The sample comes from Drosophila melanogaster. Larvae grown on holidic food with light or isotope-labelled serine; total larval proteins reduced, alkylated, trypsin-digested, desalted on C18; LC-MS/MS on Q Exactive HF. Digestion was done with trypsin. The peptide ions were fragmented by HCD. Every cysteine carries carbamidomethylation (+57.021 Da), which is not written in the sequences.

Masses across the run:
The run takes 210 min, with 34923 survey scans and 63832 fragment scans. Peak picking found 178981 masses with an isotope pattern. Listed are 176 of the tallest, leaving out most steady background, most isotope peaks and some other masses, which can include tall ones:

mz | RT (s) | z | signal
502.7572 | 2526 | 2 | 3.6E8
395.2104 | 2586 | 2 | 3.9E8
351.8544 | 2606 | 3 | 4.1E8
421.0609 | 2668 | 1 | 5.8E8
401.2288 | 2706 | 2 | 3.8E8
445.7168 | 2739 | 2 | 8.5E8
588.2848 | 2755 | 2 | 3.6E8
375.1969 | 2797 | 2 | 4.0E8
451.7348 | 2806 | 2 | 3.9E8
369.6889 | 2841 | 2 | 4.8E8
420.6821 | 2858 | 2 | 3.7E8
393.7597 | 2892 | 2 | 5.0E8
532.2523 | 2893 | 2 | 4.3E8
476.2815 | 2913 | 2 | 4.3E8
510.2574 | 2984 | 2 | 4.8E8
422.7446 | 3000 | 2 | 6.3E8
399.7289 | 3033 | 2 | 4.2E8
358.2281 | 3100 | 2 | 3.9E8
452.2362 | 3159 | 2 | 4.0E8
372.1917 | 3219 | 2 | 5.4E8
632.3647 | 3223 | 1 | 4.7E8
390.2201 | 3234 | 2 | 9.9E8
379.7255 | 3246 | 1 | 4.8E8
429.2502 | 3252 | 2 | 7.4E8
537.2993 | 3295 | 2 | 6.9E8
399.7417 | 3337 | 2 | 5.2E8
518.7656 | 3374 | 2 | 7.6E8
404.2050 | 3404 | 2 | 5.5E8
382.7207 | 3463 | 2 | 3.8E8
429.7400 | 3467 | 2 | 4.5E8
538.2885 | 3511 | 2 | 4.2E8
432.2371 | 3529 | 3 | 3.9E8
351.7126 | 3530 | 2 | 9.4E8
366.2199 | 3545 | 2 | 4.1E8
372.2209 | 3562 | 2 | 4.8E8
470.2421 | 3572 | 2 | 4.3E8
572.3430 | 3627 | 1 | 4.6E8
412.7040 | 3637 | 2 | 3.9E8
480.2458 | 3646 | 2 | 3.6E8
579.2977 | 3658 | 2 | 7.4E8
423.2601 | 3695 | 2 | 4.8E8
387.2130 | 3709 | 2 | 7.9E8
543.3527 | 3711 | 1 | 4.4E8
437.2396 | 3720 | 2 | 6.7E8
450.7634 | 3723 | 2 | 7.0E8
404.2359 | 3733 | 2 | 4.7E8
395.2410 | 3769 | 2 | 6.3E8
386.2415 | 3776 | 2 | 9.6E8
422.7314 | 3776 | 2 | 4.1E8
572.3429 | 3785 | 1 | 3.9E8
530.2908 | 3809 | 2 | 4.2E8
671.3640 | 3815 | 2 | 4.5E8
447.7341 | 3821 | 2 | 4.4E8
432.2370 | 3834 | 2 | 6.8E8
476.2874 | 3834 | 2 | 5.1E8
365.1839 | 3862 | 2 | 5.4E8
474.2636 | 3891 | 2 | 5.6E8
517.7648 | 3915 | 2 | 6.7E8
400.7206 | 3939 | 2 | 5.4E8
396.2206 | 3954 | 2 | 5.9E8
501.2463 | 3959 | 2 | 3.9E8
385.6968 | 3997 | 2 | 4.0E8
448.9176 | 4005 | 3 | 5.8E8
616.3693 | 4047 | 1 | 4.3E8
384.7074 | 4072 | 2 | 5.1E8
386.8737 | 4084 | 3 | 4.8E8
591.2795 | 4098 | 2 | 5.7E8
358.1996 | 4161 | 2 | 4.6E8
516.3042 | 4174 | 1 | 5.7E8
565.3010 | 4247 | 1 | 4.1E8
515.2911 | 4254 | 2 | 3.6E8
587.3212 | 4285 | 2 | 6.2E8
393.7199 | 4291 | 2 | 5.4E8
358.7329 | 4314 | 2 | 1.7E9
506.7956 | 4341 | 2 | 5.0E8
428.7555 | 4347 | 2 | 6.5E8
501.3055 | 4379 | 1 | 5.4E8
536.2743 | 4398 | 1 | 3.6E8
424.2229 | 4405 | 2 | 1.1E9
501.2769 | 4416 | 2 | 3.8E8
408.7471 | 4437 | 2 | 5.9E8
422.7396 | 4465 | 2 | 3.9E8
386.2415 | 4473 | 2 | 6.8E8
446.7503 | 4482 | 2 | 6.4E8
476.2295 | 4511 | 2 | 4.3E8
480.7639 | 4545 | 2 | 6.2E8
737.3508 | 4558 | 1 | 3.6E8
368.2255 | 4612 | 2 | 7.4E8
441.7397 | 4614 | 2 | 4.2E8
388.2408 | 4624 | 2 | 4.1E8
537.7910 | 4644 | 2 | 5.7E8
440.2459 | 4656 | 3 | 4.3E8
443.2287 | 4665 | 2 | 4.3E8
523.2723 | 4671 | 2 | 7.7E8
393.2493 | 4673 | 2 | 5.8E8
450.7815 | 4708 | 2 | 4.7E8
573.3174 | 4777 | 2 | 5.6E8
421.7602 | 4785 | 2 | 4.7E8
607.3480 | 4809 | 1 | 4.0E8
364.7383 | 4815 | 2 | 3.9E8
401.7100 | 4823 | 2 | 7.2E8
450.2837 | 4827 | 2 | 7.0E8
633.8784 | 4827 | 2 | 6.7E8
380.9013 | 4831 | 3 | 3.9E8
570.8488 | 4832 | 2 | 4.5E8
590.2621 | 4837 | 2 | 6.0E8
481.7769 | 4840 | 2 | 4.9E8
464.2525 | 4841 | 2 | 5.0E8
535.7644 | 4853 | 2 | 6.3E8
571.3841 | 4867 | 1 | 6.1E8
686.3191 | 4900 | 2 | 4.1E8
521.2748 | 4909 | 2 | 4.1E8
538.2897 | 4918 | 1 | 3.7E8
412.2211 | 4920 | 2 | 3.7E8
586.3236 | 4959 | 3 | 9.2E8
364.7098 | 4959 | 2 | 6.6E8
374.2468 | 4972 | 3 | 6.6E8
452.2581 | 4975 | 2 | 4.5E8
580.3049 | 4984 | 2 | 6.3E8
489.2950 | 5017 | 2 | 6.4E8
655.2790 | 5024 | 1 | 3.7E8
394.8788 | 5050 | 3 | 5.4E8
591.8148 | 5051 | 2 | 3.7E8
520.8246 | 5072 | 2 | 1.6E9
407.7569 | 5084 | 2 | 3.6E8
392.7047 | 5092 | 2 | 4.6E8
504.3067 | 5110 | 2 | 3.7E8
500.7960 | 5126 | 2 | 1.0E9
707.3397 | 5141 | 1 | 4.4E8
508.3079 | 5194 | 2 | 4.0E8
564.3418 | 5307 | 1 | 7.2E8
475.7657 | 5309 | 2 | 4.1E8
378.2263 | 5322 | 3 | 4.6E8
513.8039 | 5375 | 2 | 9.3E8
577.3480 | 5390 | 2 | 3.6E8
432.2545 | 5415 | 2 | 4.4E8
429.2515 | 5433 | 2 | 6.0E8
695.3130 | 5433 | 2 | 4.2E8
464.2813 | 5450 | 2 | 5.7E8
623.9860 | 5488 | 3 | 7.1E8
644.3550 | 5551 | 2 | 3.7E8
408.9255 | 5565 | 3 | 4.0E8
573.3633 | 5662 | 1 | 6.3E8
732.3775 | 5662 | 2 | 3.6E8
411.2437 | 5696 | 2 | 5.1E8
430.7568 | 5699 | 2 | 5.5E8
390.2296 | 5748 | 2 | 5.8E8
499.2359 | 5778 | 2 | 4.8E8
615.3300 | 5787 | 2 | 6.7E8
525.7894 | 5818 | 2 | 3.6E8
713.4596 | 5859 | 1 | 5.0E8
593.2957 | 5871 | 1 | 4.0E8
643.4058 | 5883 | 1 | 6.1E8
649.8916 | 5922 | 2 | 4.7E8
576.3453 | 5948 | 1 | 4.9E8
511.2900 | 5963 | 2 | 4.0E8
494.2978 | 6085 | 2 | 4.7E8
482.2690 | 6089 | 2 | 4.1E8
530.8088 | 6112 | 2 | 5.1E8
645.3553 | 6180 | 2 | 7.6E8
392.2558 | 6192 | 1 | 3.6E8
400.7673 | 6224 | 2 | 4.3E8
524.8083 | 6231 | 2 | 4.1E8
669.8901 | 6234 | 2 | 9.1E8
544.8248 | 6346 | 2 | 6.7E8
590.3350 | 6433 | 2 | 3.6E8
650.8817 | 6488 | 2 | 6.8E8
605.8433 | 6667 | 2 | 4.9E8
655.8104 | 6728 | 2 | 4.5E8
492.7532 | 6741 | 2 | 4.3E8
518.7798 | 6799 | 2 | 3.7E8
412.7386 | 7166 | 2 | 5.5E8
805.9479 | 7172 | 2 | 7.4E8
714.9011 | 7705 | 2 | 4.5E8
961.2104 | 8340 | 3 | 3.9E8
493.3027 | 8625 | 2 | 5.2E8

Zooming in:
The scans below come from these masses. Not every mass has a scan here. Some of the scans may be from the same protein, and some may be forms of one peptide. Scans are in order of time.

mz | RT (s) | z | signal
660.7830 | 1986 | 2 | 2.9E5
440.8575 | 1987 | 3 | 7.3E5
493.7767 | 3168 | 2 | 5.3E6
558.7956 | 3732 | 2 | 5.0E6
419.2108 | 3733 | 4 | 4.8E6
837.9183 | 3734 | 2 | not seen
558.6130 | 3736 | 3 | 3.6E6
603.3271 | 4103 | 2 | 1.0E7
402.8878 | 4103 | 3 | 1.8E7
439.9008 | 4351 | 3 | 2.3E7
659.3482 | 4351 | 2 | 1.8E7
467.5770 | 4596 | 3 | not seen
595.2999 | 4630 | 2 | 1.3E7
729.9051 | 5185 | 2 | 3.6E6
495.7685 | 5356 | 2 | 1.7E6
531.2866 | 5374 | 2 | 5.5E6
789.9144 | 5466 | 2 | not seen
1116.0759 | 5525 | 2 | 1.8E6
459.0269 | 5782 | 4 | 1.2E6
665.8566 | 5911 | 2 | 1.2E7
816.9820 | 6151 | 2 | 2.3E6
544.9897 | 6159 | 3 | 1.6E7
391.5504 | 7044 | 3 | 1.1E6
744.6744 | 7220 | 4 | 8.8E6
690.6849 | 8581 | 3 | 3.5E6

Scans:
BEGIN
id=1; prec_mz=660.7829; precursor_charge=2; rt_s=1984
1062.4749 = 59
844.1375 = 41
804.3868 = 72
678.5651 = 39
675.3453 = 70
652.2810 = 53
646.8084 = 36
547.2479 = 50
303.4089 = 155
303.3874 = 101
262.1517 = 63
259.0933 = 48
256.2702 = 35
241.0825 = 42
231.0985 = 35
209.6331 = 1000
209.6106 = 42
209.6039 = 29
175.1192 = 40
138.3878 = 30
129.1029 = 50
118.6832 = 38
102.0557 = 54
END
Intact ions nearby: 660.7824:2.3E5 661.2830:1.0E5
Putative peptide: EEEEEKENER - 99%
Annotated peaks: 175.1192 y1, 547.2479 y4, 675.3453 y5, 804.3868 y6, 1062.4749 y8, 259.0933 b2, 241.0825 b2-H2O, 102.0557 a1, 231.0985 a2

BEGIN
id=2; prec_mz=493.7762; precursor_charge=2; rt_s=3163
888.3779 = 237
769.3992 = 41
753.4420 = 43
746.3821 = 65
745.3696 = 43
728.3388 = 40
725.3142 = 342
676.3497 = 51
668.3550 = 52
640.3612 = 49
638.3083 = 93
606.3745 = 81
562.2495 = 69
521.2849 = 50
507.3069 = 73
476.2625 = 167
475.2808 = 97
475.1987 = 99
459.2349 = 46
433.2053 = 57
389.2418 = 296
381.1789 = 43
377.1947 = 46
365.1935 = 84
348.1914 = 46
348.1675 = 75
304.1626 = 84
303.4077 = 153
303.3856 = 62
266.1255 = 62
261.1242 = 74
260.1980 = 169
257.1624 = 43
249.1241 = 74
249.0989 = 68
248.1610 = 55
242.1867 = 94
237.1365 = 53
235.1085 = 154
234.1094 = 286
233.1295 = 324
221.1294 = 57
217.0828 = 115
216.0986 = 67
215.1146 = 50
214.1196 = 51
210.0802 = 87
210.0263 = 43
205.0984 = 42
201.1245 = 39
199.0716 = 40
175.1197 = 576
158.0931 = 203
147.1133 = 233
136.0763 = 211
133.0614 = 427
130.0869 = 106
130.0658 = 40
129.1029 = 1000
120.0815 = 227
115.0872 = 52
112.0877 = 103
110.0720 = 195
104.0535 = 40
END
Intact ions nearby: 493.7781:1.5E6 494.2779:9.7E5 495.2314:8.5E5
Putative peptide: LKQHVFTN - 98%
Annotated peaks: 133.0614 y1, 234.1094 y2, 381.1789 y3, 745.3696 y6, 242.1867 b2, 507.3069 b4, 606.3745 b5, 753.4420 b6, 216.0986 y2-H2O, 217.0828 y2-NH3, 728.3388 y6-NH3, 348.1914 int VFT, 365.1935 int QHV, 110.0720 H immonium, 120.0815 F immonium

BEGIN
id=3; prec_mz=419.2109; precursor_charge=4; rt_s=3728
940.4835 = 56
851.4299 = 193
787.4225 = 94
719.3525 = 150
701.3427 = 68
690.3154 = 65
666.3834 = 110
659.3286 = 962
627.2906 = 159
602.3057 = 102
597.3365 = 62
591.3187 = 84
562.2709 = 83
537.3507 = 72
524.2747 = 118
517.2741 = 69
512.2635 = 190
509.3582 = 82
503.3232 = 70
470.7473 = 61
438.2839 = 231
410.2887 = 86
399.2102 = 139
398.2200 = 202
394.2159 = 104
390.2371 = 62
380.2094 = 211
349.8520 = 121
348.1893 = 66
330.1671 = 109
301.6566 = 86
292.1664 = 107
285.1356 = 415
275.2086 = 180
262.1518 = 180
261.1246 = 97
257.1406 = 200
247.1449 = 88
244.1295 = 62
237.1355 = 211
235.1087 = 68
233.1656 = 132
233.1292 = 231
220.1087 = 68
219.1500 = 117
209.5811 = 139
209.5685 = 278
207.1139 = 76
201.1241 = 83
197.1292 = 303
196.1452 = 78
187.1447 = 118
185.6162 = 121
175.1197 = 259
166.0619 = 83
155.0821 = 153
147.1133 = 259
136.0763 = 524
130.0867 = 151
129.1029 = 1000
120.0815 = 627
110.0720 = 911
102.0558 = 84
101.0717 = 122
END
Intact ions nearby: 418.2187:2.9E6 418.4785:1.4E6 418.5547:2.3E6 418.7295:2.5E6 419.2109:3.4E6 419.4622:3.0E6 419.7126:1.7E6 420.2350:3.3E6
Putative peptide: HFINDPYKPYHSR - 99%
Annotated peaks: 175.1197 y1, 262.1518 y2, 399.2102 y3, 562.2709 y4, 659.3286 y5, 330.1671 y5(2+), 787.4225 y6, 394.2159 y6(2+), 524.2747 y8(2+), 349.8520 y8(3+), 285.1356 b2, 398.2200 b3, 512.2635 b4, 627.2906 b5, 380.2094 b3-H2O, 257.1406 a2, 233.1292 int PY-CO, 261.1246 int PY, 292.1664 int YK, 110.0720 H immonium, 120.0815 F immonium, 136.0763 Y immonium

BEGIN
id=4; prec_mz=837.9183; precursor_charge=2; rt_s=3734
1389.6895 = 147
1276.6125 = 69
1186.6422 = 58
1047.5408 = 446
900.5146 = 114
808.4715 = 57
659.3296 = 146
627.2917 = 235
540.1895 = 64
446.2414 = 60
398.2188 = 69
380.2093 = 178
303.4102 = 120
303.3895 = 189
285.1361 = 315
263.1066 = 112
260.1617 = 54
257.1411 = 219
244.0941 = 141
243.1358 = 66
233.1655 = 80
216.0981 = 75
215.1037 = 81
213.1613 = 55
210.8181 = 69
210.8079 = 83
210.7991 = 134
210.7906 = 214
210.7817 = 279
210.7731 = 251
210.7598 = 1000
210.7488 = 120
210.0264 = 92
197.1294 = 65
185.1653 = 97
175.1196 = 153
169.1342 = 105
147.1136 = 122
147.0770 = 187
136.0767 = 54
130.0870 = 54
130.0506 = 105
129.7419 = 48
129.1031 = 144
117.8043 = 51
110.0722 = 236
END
Putative peptide: HFINDPYKPYHSR isolated at M+1 - 90%
Annotated peaks: 175.1196 y1, 659.3296 y5, 1047.5408 y8, 1276.6125 y10, 1389.6895 y11, 285.1361 b2, 398.2188 b3, 627.2917 b5, 380.2093 b3-H2O, 257.1411 a2, 110.0722 H immonium, 136.0767 Y immonium

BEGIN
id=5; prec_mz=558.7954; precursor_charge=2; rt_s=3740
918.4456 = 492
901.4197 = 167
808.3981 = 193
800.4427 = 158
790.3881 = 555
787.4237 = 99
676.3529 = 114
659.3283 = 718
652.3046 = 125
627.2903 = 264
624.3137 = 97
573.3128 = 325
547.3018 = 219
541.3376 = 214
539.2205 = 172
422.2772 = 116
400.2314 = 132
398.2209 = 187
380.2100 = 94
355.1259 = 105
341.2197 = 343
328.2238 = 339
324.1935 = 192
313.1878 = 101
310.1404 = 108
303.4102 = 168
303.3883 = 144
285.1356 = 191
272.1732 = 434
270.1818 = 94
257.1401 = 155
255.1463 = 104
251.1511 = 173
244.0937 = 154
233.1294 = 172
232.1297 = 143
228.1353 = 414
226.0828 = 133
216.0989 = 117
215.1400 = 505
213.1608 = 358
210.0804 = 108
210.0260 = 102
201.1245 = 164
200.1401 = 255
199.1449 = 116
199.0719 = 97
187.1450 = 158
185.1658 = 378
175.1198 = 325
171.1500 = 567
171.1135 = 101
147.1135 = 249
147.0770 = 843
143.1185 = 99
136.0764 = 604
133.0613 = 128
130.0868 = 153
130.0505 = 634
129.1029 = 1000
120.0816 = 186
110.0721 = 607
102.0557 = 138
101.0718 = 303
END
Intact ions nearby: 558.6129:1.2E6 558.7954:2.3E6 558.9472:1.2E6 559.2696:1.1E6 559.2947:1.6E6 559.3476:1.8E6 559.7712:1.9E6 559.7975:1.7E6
Putative peptide: VVQNEFQPR - 99%
Annotated peaks: 175.1198 y1, 272.1732 y2, 400.2314 y3, 547.3018 y4, 790.3881 y6, 918.4456 y7, 199.1449 b2, 255.1463 y2-NH3, 901.4197 y7-NH3, 171.1500 a2, 101.0718 Q immonium, 102.0557 E immonium, 120.0816 F immonium

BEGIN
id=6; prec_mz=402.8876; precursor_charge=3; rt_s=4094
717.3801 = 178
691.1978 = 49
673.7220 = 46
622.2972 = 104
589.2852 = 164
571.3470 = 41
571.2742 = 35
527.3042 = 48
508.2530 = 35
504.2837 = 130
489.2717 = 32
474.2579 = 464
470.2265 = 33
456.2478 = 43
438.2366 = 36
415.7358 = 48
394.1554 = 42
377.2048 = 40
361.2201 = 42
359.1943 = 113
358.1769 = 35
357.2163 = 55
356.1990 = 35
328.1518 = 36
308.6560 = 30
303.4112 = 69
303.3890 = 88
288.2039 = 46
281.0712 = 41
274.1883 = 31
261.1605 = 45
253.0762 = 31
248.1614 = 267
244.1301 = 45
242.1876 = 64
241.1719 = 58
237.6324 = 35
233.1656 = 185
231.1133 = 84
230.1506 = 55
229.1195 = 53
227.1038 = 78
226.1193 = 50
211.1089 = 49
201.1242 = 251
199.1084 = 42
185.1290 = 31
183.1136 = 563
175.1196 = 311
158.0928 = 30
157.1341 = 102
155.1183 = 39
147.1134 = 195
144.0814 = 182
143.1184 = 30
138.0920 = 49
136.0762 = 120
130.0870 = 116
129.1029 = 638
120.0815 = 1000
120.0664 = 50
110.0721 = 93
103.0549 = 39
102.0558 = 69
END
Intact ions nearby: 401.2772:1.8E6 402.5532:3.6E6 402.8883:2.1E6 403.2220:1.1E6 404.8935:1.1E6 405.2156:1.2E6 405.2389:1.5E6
Putative peptide: DIFEPKVETK isolated at M+1 - 99%
Annotated peaks: 147.1134 y1, 248.1614 y2, 377.2048 y3, 415.7358 y7(2+), 489.2717 y8(2+), 229.1195 b2, 129.1029 y1-H2O, 130.0870 y1-NH3, 230.1506 y2-H2O, 359.1943 y3-H2O, 211.1089 b2-H2O, 358.1769 b3-H2O, 201.1242 a2, 357.2163 int KVE, 102.0558 E immonium, 120.0815 F immonium

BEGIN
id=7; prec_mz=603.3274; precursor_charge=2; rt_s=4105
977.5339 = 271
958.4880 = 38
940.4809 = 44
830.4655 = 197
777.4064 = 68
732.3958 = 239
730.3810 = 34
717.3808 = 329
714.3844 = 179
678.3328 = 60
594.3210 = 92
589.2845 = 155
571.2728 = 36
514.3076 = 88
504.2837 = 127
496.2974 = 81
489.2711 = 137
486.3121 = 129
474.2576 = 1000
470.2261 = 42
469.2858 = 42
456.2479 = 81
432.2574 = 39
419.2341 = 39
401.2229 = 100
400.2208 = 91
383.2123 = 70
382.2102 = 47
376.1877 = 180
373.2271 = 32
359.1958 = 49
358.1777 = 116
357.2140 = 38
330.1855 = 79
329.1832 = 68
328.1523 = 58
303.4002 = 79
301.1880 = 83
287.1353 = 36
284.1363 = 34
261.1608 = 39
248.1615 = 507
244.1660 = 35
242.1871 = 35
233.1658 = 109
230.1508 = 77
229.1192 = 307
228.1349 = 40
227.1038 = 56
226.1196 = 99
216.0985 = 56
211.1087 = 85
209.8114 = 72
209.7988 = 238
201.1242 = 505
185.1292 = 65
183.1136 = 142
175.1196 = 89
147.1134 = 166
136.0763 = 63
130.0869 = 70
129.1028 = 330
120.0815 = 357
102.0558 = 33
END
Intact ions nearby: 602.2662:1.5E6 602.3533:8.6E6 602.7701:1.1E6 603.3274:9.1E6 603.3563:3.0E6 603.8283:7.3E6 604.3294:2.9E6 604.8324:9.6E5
Putative peptide: DIFEPKVETK - 80%
Annotated peaks: 147.1134 y1, 248.1615 y2, 830.4655 y7, 977.5339 y8, 489.2711 y8(2+), 229.1192 b2, 376.1877 b3, 730.3810 b6, 958.4880 b8, 129.1028 y1-H2O, 130.0869 y1-NH3, 230.1508 y2-H2O, 359.1958 y3-H2O, 211.1087 b2-H2O, 358.1777 b3-H2O, 940.4809 b8-H2O, 201.1242 a2, 594.3210 p-H2O(2+), 357.2140 int KVE, 102.0558 E immonium, 120.0815 F immonium

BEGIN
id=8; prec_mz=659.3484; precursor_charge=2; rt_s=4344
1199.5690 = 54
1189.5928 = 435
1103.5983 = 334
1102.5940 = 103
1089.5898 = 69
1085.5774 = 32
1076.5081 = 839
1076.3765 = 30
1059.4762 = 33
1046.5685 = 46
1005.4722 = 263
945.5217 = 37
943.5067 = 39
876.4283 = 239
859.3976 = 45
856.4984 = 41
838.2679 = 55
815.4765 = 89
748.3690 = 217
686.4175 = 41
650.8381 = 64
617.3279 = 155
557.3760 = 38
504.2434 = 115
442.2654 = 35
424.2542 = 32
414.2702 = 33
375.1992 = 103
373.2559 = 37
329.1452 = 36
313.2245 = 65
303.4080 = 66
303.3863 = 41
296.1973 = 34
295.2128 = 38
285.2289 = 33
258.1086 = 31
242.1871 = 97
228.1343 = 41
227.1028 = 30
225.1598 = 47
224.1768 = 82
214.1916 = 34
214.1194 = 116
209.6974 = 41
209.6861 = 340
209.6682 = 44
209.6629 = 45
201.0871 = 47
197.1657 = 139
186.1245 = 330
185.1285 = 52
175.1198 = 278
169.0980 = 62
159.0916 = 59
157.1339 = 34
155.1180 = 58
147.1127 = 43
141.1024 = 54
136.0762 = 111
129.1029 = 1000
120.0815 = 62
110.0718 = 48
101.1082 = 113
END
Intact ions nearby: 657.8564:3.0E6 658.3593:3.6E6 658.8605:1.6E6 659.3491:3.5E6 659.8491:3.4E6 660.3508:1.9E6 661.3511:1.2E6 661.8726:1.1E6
Putative peptide: KLAEQMLEAER - 99%
Annotated peaks: 175.1198 y1, 375.1992 y3, 504.2434 y4, 617.3279 y5, 748.3690 y6, 876.4283 y7, 1005.4722 y8, 1076.5081 y9, 1189.5928 y10, 242.1871 b2, 313.2245 b3, 442.2654 b4, 859.3976 y7-NH3, 1059.4762 y9-NH3, 224.1768 b2-H2O, 225.1598 b2-NH3, 295.2128 b3-H2O, 296.1973 b3-NH3, 424.2542 b4-H2O, 101.1082 a1, 214.1916 a2, 285.2289 a3, 414.2702 a4, 650.8381 p-NH3(2+), 157.1339 int LA-CO, 185.1285 int LA, 201.0871 int AE, 258.1086 int EQ, 329.1452 int AEQ

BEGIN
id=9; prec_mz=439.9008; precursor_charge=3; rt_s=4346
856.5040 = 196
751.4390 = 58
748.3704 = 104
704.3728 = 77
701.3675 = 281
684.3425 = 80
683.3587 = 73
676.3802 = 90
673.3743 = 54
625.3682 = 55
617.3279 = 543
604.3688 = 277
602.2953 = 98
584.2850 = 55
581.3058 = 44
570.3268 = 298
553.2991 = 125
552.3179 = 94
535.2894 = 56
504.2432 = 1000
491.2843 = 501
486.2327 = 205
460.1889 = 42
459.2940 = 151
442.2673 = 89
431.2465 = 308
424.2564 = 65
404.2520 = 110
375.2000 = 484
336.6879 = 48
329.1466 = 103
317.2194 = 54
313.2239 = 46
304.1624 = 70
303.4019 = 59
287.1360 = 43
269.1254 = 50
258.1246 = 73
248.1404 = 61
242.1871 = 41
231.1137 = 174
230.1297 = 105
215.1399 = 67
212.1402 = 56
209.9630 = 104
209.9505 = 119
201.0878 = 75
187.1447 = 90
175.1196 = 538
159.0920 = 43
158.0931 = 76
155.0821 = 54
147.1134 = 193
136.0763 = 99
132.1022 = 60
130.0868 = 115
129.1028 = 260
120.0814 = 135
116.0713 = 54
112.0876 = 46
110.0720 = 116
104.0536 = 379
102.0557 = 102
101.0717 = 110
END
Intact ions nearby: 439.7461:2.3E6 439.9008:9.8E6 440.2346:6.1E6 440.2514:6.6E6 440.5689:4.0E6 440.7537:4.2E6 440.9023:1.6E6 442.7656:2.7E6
The same neutral mass as scan 8, at another charge and at about the same time. Shared peaks include scan 8's b2, b3, b4, y1, y3, y4, y5 and y6.
Putative peptide: KLAEQMLEAER - 99%
Annotated peaks: 175.1196 y1, 304.1624 y2, 375.2000 y3, 504.2432 y4, 617.3279 y5, 748.3704 y6, 242.1871 b2, 313.2239 b3, 442.2673 b4, 570.3268 b5, 701.3675 b6, 158.0931 y1-NH3, 287.1360 y2-NH3, 486.2327 y4-H2O, 424.2564 b4-H2O, 552.3179 b5-H2O, 553.2991 b5-NH3, 683.3587 b6-H2O, 684.3425 b6-NH3, 673.3743 a6, 201.0878 int AE, 329.1466 int AEQ, 460.1889 int AEQM, 101.0717 Q immonium, 102.0557 E immonium, 104.0536 M immonium, 112.0876 R-NH3 immonium

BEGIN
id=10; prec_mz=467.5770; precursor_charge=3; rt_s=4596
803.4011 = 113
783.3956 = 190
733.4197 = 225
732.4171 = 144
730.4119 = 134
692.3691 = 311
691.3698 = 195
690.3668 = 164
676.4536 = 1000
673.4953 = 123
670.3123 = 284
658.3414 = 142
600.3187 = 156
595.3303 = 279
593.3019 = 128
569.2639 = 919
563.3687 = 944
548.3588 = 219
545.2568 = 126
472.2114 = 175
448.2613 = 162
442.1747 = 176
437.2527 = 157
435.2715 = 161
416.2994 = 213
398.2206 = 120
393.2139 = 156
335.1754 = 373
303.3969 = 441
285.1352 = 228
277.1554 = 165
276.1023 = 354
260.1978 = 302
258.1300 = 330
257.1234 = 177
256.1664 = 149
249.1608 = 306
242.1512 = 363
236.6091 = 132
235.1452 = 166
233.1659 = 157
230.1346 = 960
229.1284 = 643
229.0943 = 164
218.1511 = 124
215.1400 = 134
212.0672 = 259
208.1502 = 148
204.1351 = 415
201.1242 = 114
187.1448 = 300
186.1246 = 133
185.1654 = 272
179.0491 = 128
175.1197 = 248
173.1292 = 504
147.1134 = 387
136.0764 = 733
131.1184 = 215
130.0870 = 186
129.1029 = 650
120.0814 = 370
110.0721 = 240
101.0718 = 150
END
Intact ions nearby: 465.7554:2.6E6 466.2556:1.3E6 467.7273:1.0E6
Putative peptide: QNLVYLTPHCR - 98%
Annotated peaks: 175.1197 y1, 472.2114 y3, 236.6091 y3(2+), 569.2639 y4, 285.1352 y4(2+), 670.3123 y5, 783.3956 y6, 437.2527 b4-H2O, 600.3187 b5-H2O, 101.0718 a1, 110.0721 H immonium, 136.0764 Y immonium

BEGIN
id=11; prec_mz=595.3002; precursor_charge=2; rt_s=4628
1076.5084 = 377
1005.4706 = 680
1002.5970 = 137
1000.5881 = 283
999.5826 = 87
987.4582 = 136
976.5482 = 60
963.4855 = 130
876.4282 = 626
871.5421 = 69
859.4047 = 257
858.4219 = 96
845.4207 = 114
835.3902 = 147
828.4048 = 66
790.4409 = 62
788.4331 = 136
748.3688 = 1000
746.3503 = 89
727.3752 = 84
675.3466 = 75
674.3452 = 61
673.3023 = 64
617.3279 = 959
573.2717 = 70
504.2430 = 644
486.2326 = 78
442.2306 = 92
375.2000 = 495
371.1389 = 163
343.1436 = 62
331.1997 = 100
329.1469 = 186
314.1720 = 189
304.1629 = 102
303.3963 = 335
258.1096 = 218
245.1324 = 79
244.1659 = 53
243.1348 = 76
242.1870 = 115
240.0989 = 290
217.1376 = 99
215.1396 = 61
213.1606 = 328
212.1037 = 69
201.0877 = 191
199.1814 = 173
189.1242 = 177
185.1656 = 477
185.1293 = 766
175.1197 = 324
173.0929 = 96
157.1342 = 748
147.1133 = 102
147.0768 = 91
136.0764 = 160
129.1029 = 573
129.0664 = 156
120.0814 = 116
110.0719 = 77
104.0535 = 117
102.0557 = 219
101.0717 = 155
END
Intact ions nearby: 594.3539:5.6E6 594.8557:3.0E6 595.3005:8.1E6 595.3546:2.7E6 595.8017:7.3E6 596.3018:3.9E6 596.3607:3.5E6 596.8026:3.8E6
Relative to scan 9, this peptide measures about 128.09 Da lighter. The peaks in common include that scan's y1, y2, y3, y4, y5 and y6. Shifted by that mass: that scan's b3 to 185.1293 (b2 here), b4 to 314.1720 (b3 here), b5 to 442.2306 (b4 here), b6 to 573.2717 (b5 here).
Putative peptide: LAEQMLEAER - 99%
Annotated peaks: 175.1197 y1, 304.1629 y2, 375.2000 y3, 504.2430 y4, 617.3279 y5, 748.3688 y6, 876.4282 y7, 1005.4706 y8, 1076.5084 y9, 185.1293 b2, 314.1720 b3, 442.2306 b4, 573.2717 b5, 486.2326 y4-H2O, 858.4219 y7-H2O, 859.4047 y7-NH3, 987.4582 y8-H2O, 157.1342 a2, 173.0929 int AE-CO, 201.0877 int AE, 215.1396 int LE-CO, 217.1376 int ML-CO, 240.0989 int EQ-H2O, 243.1348 int LE, 245.1324 int ML, 258.1096 int EQ, 329.1469 int AEQ, 101.0717 Q immonium, 102.0557 E immonium, 104.0535 M immonium

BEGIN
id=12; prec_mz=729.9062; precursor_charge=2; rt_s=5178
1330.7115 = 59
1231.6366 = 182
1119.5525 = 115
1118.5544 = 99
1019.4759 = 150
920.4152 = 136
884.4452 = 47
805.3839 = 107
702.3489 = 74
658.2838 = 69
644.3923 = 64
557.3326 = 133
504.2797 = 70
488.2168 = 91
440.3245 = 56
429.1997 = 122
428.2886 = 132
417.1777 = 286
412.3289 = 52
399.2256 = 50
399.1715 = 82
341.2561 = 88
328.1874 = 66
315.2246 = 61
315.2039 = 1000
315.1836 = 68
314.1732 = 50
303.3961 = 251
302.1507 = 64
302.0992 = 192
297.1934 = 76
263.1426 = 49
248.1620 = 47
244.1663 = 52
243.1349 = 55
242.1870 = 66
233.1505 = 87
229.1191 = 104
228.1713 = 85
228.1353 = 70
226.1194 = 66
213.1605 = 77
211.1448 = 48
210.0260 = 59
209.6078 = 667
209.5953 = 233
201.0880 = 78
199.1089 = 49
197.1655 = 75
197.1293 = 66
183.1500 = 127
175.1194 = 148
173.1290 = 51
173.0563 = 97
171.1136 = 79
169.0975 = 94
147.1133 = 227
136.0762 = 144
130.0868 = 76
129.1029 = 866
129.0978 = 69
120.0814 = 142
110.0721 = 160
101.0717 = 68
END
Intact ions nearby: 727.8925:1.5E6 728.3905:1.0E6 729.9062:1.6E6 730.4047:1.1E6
Putative peptide: KVIVVDWDANATK - 99%
Annotated peaks: 147.1133 y1, 248.1620 y2, 504.2797 y5, 805.3839 y7, 920.4152 y8, 1019.4759 y9, 1118.5544 y10, 1231.6366 y11, 1330.7115 y12, 228.1713 b2, 341.2561 b3, 440.3245 b4, 129.1029 y1-H2O, 130.0868 y1-NH3, 211.1448 b2-NH3, 412.3289 a4, 1119.5525 y10+i

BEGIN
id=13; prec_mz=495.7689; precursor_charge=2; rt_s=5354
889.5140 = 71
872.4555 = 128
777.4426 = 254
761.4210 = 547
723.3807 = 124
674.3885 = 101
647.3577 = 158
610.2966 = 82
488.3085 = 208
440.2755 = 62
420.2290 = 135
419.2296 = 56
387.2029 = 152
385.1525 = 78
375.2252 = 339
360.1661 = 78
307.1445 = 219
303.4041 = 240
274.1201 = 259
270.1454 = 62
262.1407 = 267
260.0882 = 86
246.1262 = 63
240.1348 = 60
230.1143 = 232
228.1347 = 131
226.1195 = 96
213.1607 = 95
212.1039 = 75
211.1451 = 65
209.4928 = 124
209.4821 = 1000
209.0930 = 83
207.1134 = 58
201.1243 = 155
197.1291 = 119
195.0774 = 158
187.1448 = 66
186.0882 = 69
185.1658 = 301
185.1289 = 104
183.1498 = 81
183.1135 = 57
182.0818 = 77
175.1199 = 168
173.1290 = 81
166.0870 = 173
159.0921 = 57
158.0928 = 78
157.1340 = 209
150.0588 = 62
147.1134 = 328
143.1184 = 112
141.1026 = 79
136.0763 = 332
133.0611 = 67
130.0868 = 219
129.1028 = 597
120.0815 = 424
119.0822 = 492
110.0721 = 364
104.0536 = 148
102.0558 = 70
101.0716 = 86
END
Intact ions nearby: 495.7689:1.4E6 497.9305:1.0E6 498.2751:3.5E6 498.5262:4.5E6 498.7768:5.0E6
Putative peptide: TQSWLLDK - 99%
Annotated peaks: 147.1134 y1, 262.1407 y2, 375.2252 y3, 488.3085 y4, 674.3885 y5, 761.4210 y6, 230.1143 b2, 129.1028 y1-H2O, 130.0868 y1-NH3, 872.4555 y7-NH3, 212.1039 b2-H2O, 387.2029 int SWL, 101.0716 Q immonium, 159.0921 W immonium

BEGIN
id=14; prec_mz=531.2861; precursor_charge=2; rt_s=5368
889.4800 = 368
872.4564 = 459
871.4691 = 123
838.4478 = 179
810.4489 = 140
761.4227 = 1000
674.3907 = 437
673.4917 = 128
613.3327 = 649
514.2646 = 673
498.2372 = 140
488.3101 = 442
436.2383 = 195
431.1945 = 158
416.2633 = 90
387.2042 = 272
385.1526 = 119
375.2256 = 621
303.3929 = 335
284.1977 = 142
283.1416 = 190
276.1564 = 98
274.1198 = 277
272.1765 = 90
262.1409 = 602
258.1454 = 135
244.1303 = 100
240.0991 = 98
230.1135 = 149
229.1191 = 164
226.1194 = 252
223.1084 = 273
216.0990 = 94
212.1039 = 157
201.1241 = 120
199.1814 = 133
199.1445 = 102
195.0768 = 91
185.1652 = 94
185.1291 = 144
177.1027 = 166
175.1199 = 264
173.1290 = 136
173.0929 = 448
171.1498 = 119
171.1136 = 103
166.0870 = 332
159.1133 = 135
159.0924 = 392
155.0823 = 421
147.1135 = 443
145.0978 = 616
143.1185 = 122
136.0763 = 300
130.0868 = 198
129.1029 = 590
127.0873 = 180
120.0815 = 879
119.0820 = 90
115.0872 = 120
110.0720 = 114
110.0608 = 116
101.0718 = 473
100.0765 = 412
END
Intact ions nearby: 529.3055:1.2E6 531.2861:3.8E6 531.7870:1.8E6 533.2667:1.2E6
Compared with scan 13, this peptide measures about 71.03 Da heavier. Recurring here: that scan's y1, y2, y3, y4, y5 and y6.
Putative peptide: ATQSWLLDK - 99%
Annotated peaks: 147.1135 y1, 262.1409 y2, 375.2256 y3, 488.3101 y4, 674.3907 y5, 761.4227 y6, 889.4800 y7, 173.0929 b2, 129.1029 y1-H2O, 130.0868 y1-NH3, 244.1303 y2-H2O, 871.4691 y7-H2O, 872.4564 y7-NH3, 436.2383 y7-H2O(2+), 155.0823 b2-H2O, 283.1416 b3-H2O, 145.0978 a2, 201.1241 int LD-CO, 212.1039 int TQ-H2O, 216.0990 int QS, 229.1191 int LD, 230.1135 int TQ, 274.1198 int SW, 387.2042 int SWL, 101.0718 Q immonium, 159.0924 W immonium

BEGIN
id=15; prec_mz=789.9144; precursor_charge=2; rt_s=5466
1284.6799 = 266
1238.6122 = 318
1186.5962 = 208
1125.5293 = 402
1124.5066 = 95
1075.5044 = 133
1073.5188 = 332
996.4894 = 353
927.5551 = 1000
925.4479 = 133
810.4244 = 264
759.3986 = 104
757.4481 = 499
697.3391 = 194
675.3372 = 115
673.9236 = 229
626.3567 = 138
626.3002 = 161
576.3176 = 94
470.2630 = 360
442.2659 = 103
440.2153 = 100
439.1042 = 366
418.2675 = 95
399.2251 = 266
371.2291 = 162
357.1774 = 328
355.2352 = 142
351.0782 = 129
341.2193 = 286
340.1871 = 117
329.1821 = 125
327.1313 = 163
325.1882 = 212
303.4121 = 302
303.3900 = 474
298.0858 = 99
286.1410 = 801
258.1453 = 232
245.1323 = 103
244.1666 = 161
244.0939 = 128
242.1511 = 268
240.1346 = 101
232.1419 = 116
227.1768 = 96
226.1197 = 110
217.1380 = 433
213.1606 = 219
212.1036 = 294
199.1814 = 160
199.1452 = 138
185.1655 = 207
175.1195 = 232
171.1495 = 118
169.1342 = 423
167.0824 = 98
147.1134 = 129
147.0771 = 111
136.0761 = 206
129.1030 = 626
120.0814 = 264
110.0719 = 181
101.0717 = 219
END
Putative peptide: VLQLEADIAHQEGR - 90%
Annotated peaks: 175.1195 y1, 232.1419 y2, 626.3002 y5, 697.3391 y6, 810.4244 y7, 925.4479 y8, 996.4894 y9, 1125.5293 y10, 1238.6122 y11, 213.1606 b2, 341.2193 b3, 185.1655 a2, 355.2352 int LQL, 101.0717 Q immonium, 110.0719 H immonium

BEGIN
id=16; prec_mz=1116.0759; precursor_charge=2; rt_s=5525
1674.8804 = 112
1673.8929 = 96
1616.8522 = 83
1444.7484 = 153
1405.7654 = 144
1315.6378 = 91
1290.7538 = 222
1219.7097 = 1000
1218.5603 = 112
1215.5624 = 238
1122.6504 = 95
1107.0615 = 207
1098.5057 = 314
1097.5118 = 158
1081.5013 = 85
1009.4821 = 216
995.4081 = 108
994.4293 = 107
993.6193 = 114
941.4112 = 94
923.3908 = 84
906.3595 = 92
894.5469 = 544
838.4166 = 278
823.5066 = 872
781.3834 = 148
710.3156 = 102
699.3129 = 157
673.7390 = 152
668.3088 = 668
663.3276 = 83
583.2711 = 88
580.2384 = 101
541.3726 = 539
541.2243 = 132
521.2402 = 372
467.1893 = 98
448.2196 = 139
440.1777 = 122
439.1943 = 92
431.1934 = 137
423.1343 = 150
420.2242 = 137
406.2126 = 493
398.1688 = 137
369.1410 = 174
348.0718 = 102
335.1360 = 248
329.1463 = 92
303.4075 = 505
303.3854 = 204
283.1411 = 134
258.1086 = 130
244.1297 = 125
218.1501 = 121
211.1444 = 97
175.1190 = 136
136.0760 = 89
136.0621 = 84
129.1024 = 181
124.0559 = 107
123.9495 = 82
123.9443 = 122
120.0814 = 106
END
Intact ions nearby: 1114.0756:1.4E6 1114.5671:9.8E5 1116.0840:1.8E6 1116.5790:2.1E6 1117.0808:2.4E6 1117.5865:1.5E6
Putative peptide: QEAGATGPNDAPEVAPNAPLLAK - 99%
Annotated peaks: 218.1501 y2, 541.3726 y5, 823.5066 y8, 894.5469 y9, 993.6193 y10, 1122.6504 y11, 1219.7097 y12, 1290.7538 y13, 1405.7654 y14, 1616.8522 y16, 1673.8929 y17, 258.1086 b2, 329.1463 b3, 941.4112 b10, 129.1024 y1-H2O, 369.1410 b4-NH3, 439.1943 b5-H2O, 440.1777 b5-NH3, 541.2243 b6-NH3, 923.3908 b10-H2O, 994.4293 b11-H2O, 995.4081 b11-NH3, 1107.0615 p-H2O(2+), 211.1444 int PL, 283.1411 int APN, 398.1688 int PNDA

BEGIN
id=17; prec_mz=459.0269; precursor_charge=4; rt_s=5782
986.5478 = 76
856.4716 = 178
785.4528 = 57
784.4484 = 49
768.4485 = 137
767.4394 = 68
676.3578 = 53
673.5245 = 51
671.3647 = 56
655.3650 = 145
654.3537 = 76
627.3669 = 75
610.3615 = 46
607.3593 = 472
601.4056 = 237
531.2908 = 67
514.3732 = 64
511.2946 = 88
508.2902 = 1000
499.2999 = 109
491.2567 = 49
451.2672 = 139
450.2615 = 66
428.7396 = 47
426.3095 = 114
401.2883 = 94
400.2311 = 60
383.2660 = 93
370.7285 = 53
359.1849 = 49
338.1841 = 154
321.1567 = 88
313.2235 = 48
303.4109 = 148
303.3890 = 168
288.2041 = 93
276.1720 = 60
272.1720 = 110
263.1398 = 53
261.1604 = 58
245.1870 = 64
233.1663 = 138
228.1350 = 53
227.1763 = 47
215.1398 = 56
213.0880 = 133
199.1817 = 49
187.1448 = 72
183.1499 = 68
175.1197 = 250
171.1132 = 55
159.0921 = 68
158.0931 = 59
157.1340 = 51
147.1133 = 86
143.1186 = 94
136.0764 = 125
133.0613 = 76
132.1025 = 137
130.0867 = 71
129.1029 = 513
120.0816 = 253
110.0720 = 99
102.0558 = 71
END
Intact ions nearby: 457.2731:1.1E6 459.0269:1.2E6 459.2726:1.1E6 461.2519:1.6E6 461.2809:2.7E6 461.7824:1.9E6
Putative peptide: AKLLPDPLKPPYVQPR isolated at M+1 - 99%
Annotated peaks: 175.1197 y1, 272.1720 y2, 400.2311 y3, 499.2999 y4, 856.4716 y7, 428.7396 y7(2+), 655.3650 y11(2+), 313.2235 b3, 426.3095 b4, 158.0931 y1-NH3, 136.0764 Y immonium

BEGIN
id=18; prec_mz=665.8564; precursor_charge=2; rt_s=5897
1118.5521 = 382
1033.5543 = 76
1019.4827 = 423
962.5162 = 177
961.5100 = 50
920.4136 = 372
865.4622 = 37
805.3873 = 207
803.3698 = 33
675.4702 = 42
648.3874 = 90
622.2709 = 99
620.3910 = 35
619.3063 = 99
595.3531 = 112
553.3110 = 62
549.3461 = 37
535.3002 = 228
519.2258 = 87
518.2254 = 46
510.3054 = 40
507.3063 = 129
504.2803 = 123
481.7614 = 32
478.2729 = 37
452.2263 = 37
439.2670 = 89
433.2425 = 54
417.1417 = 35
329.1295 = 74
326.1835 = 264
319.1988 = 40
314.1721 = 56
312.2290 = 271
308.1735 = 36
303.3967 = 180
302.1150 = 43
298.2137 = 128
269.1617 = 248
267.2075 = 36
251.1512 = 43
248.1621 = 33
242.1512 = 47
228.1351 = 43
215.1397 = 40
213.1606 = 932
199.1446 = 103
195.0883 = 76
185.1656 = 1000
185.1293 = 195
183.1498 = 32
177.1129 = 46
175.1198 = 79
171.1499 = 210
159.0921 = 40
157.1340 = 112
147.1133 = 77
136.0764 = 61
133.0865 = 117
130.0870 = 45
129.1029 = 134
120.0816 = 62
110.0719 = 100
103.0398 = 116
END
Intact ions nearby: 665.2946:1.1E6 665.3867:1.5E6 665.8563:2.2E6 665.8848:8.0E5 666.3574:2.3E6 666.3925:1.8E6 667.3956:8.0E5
Compared with scan 12, this peptide measures about 128.10 Da lighter. Recurring here: scan 12's y1, y2, y5, y7, y8, y9 and y10. Shifted by that mass: that scan's b3 to 213.1606 (b2 here), b4 to 312.2290 (b3 here).
Putative peptide: VIVVDWDANATK - 99%
Annotated peaks: 147.1133 y1, 248.1621 y2, 319.1988 y3, 433.2425 y4, 504.2803 y5, 619.3063 y6, 805.3873 y7, 920.4136 y8, 1019.4827 y9, 1118.5521 y10, 213.1606 b2, 312.2290 b3, 129.1029 y1-H2O, 130.0870 y1-NH3, 185.1656 a2, 171.1499 int VV-CO, 199.1446 int VV, 302.1150 int DW, 314.1721 int VVD, 417.1417 int DWD, 159.0921 W immonium

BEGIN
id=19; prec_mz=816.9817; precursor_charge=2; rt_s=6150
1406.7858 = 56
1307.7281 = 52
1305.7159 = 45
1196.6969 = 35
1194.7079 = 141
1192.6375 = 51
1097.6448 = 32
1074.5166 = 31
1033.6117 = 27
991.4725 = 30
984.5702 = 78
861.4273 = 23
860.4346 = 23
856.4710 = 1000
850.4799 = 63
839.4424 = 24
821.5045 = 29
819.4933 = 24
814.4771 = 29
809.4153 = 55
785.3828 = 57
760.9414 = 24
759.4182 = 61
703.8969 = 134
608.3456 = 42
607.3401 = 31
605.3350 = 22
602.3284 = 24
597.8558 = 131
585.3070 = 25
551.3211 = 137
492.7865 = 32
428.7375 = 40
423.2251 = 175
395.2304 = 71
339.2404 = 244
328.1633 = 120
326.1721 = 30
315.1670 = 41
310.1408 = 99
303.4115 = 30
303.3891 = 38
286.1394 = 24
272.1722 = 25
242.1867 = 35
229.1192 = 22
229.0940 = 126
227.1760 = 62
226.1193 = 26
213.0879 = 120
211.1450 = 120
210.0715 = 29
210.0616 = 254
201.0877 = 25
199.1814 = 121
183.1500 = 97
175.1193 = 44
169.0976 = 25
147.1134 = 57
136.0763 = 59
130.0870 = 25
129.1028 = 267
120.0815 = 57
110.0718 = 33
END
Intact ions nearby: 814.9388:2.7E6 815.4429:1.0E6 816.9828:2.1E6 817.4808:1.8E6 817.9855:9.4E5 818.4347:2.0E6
Putative peptide: LLPDPLKPPYVQPR - 99%
Annotated peaks: 175.1193 y1, 272.1722 y2, 759.4182 y6, 856.4710 y7, 428.7375 y7(2+), 984.5702 y8, 492.7865 y8(2+), 1097.6448 y9, 1194.7079 y10, 597.8558 y10(2+), 1406.7858 y12, 703.8969 y12(2+), 227.1760 b2, 839.4424 y7-NH3, 199.1814 a2, 310.1408 int PDP, 326.1721 int LPD, 339.2404 int PLK, 423.2251 int LPDP, 551.3211 int PDPLK, 585.3070 int PPYVQ, 136.0763 Y immonium

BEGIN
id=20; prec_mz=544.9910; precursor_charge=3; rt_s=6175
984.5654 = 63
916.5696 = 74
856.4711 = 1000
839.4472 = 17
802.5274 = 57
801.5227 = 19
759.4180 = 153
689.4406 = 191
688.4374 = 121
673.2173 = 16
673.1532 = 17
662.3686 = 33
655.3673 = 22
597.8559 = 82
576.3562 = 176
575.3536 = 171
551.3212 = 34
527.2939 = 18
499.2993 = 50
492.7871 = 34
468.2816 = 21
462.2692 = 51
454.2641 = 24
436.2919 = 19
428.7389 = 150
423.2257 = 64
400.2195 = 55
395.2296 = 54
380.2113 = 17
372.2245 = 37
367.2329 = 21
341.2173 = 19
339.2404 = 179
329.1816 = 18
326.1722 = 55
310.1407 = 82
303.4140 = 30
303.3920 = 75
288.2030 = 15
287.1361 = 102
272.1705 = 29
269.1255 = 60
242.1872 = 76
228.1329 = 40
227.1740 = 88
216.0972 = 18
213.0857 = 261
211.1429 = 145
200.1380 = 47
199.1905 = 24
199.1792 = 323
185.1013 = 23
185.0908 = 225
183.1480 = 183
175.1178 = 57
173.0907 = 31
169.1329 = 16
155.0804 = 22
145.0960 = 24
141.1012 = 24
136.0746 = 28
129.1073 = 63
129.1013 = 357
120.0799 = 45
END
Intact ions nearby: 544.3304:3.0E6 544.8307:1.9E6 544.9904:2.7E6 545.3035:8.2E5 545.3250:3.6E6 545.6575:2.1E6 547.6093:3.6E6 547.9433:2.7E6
The same neutral mass as scan 19, at another charge and at about the same time. Recurring here: scan 19's y1, y2, y6, y7, y7(2+), y8, y8(2+) and y10(2+).
Putative peptide: LLPDPLKPPYVQPR - 99%
Annotated peaks: 175.1178 y1, 272.1705 y2, 499.2993 y4, 662.3686 y5, 759.4180 y6, 380.2113 y6(2+), 856.4711 y7, 428.7389 y7(2+), 984.5654 y8, 492.7871 y8(2+), 597.8559 y10(2+), 655.3673 y11(2+), 227.1740 b2, 839.4472 y7-NH3, 199.1792 a2, 310.1407 int PDP, 326.1722 int LPD, 339.2404 int PLK, 423.2257 int LPDP, 436.2919 int PLKP, 454.2641 int DPLK, 551.3212 int PDPLK, 136.0746 Y immonium

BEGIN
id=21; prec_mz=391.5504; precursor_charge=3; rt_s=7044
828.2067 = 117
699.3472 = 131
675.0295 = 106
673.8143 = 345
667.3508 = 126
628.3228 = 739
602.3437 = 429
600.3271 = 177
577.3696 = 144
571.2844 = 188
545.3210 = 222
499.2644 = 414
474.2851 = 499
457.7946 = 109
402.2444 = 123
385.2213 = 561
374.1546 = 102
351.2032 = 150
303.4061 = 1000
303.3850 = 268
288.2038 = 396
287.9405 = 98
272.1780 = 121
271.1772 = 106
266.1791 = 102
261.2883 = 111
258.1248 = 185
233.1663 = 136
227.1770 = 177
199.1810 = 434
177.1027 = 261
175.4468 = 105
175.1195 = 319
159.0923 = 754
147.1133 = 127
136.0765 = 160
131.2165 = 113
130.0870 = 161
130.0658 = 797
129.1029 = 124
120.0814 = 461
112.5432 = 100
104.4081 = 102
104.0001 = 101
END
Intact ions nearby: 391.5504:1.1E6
Putative peptide: RLDWGAWIR - 99%
Annotated peaks: 175.1195 y1, 288.2038 y2, 474.2851 y3, 545.3210 y4, 602.3437 y5, 385.2213 b3, 628.3228 b5, 271.1772 y2-NH3, 600.3271 a5, 159.0923 W immonium

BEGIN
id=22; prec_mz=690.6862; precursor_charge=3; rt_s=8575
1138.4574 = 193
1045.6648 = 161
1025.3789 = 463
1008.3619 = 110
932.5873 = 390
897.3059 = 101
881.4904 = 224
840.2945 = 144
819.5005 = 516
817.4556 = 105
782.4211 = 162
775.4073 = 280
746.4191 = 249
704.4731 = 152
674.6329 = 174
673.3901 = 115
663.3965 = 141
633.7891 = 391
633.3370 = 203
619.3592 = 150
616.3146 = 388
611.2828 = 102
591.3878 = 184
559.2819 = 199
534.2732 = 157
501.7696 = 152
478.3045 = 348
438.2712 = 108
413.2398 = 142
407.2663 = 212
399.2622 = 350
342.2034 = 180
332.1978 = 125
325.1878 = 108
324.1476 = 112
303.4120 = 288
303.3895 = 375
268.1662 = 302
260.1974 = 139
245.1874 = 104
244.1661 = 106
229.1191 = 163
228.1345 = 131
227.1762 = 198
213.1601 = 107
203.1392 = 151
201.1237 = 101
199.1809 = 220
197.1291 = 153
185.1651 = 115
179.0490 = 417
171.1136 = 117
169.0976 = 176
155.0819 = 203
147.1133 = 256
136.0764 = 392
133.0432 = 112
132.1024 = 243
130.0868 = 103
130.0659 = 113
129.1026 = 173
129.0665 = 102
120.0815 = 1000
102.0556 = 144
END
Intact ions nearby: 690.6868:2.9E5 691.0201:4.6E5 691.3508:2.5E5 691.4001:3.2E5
Putative peptide: WHGNDDDGQLLDLIAFLK - 99%
Annotated peaks: 147.1133 y1, 260.1974 y2, 407.2663 y3, 478.3045 y4, 591.3878 y5, 704.4731 y6, 819.5005 y7, 932.5873 y8, 1045.6648 y9, 673.3901 y12(2+), 324.1476 b2, 840.2945 b7, 1025.3789 b9, 1138.4574 b10, 129.1026 y1-H2O, 130.0868 y1-NH3, 332.1978 int IAF, 342.2034 int LLD, 413.2398 int DLIA, 120.0815 F immonium

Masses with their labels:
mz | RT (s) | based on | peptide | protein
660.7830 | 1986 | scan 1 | EEEEEKENER | ttm50
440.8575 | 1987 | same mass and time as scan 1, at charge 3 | EEEEEKENER | ttm50
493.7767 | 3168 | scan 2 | LKQHVFTN | mRpL35
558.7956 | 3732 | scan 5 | VVQNEFQPR | rswl
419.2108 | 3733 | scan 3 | HFINDPYKPYHSR | mRpL35
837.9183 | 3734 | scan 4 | HFINDPYKPYHSR isolated at M+1 | mRpL35
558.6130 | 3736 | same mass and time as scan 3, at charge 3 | HFINDPYKPYHSR | mRpL35
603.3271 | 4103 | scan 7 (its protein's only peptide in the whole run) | DIFEPKVETK (uncertain) | Set2, if the peptide is right (rests on one peptide)
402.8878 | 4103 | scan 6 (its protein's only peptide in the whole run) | DIFEPKVETK isolated at M+1 | Set2 (rests on one peptide)
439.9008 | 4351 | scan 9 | KLAEQMLEAER | ttm50
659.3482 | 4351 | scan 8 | KLAEQMLEAER | ttm50
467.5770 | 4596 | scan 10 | QNLVYLTPHCR | rswl
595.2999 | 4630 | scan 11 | LAEQMLEAER | ttm50
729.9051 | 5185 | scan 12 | KVIVVDWDANATK | ttm50
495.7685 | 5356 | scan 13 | TQSWLLDK | mRpL35
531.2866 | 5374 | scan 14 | ATQSWLLDK | mRpL35
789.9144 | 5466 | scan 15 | VLQLEADIAHQEGR | rswl
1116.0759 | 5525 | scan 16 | QEAGATGPNDAPEVAPNAPLLAK | ttm50
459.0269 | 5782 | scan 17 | AKLLPDPLKPPYVQPR isolated at M+1 | ttm50
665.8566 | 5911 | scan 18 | VIVVDWDANATK | ttm50
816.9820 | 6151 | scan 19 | LLPDPLKPPYVQPR | ttm50
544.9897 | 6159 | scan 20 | LLPDPLKPPYVQPR | ttm50
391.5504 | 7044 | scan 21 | RLDWGAWIR | mRpL35
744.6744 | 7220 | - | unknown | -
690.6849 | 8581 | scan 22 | WHGNDDDGQLLDLIAFLK | ttm50

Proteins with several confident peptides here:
- Scans 1, 8, 9, 11, 12, 16, 17, 18, 19, 20 and 22: 9 peptides of Mitochondrial import inner membrane translocase subunit TIM50-C (ttm50, Q9W4V8). These scans cover residues 88-110, 131-140, 213-228, 324-336, 348-365 and 398-408 of its 428 residues.
- Scans 2, 3, 4, 13, 14 and 21: 5 peptides of Large ribosomal subunit protein bL35m (mRpL35, Q8MS27). These scans cover residues 98-106, 126-142 and 153-165 of its 178 residues.
- Scans 5, 10 and 15: 3 peptides of Mitochondrial ribonuclease P protein 1 homolog (rswl, Q7JUX9). These scans cover residues 74-87, 274-284 and 371-379 of its 446 residues.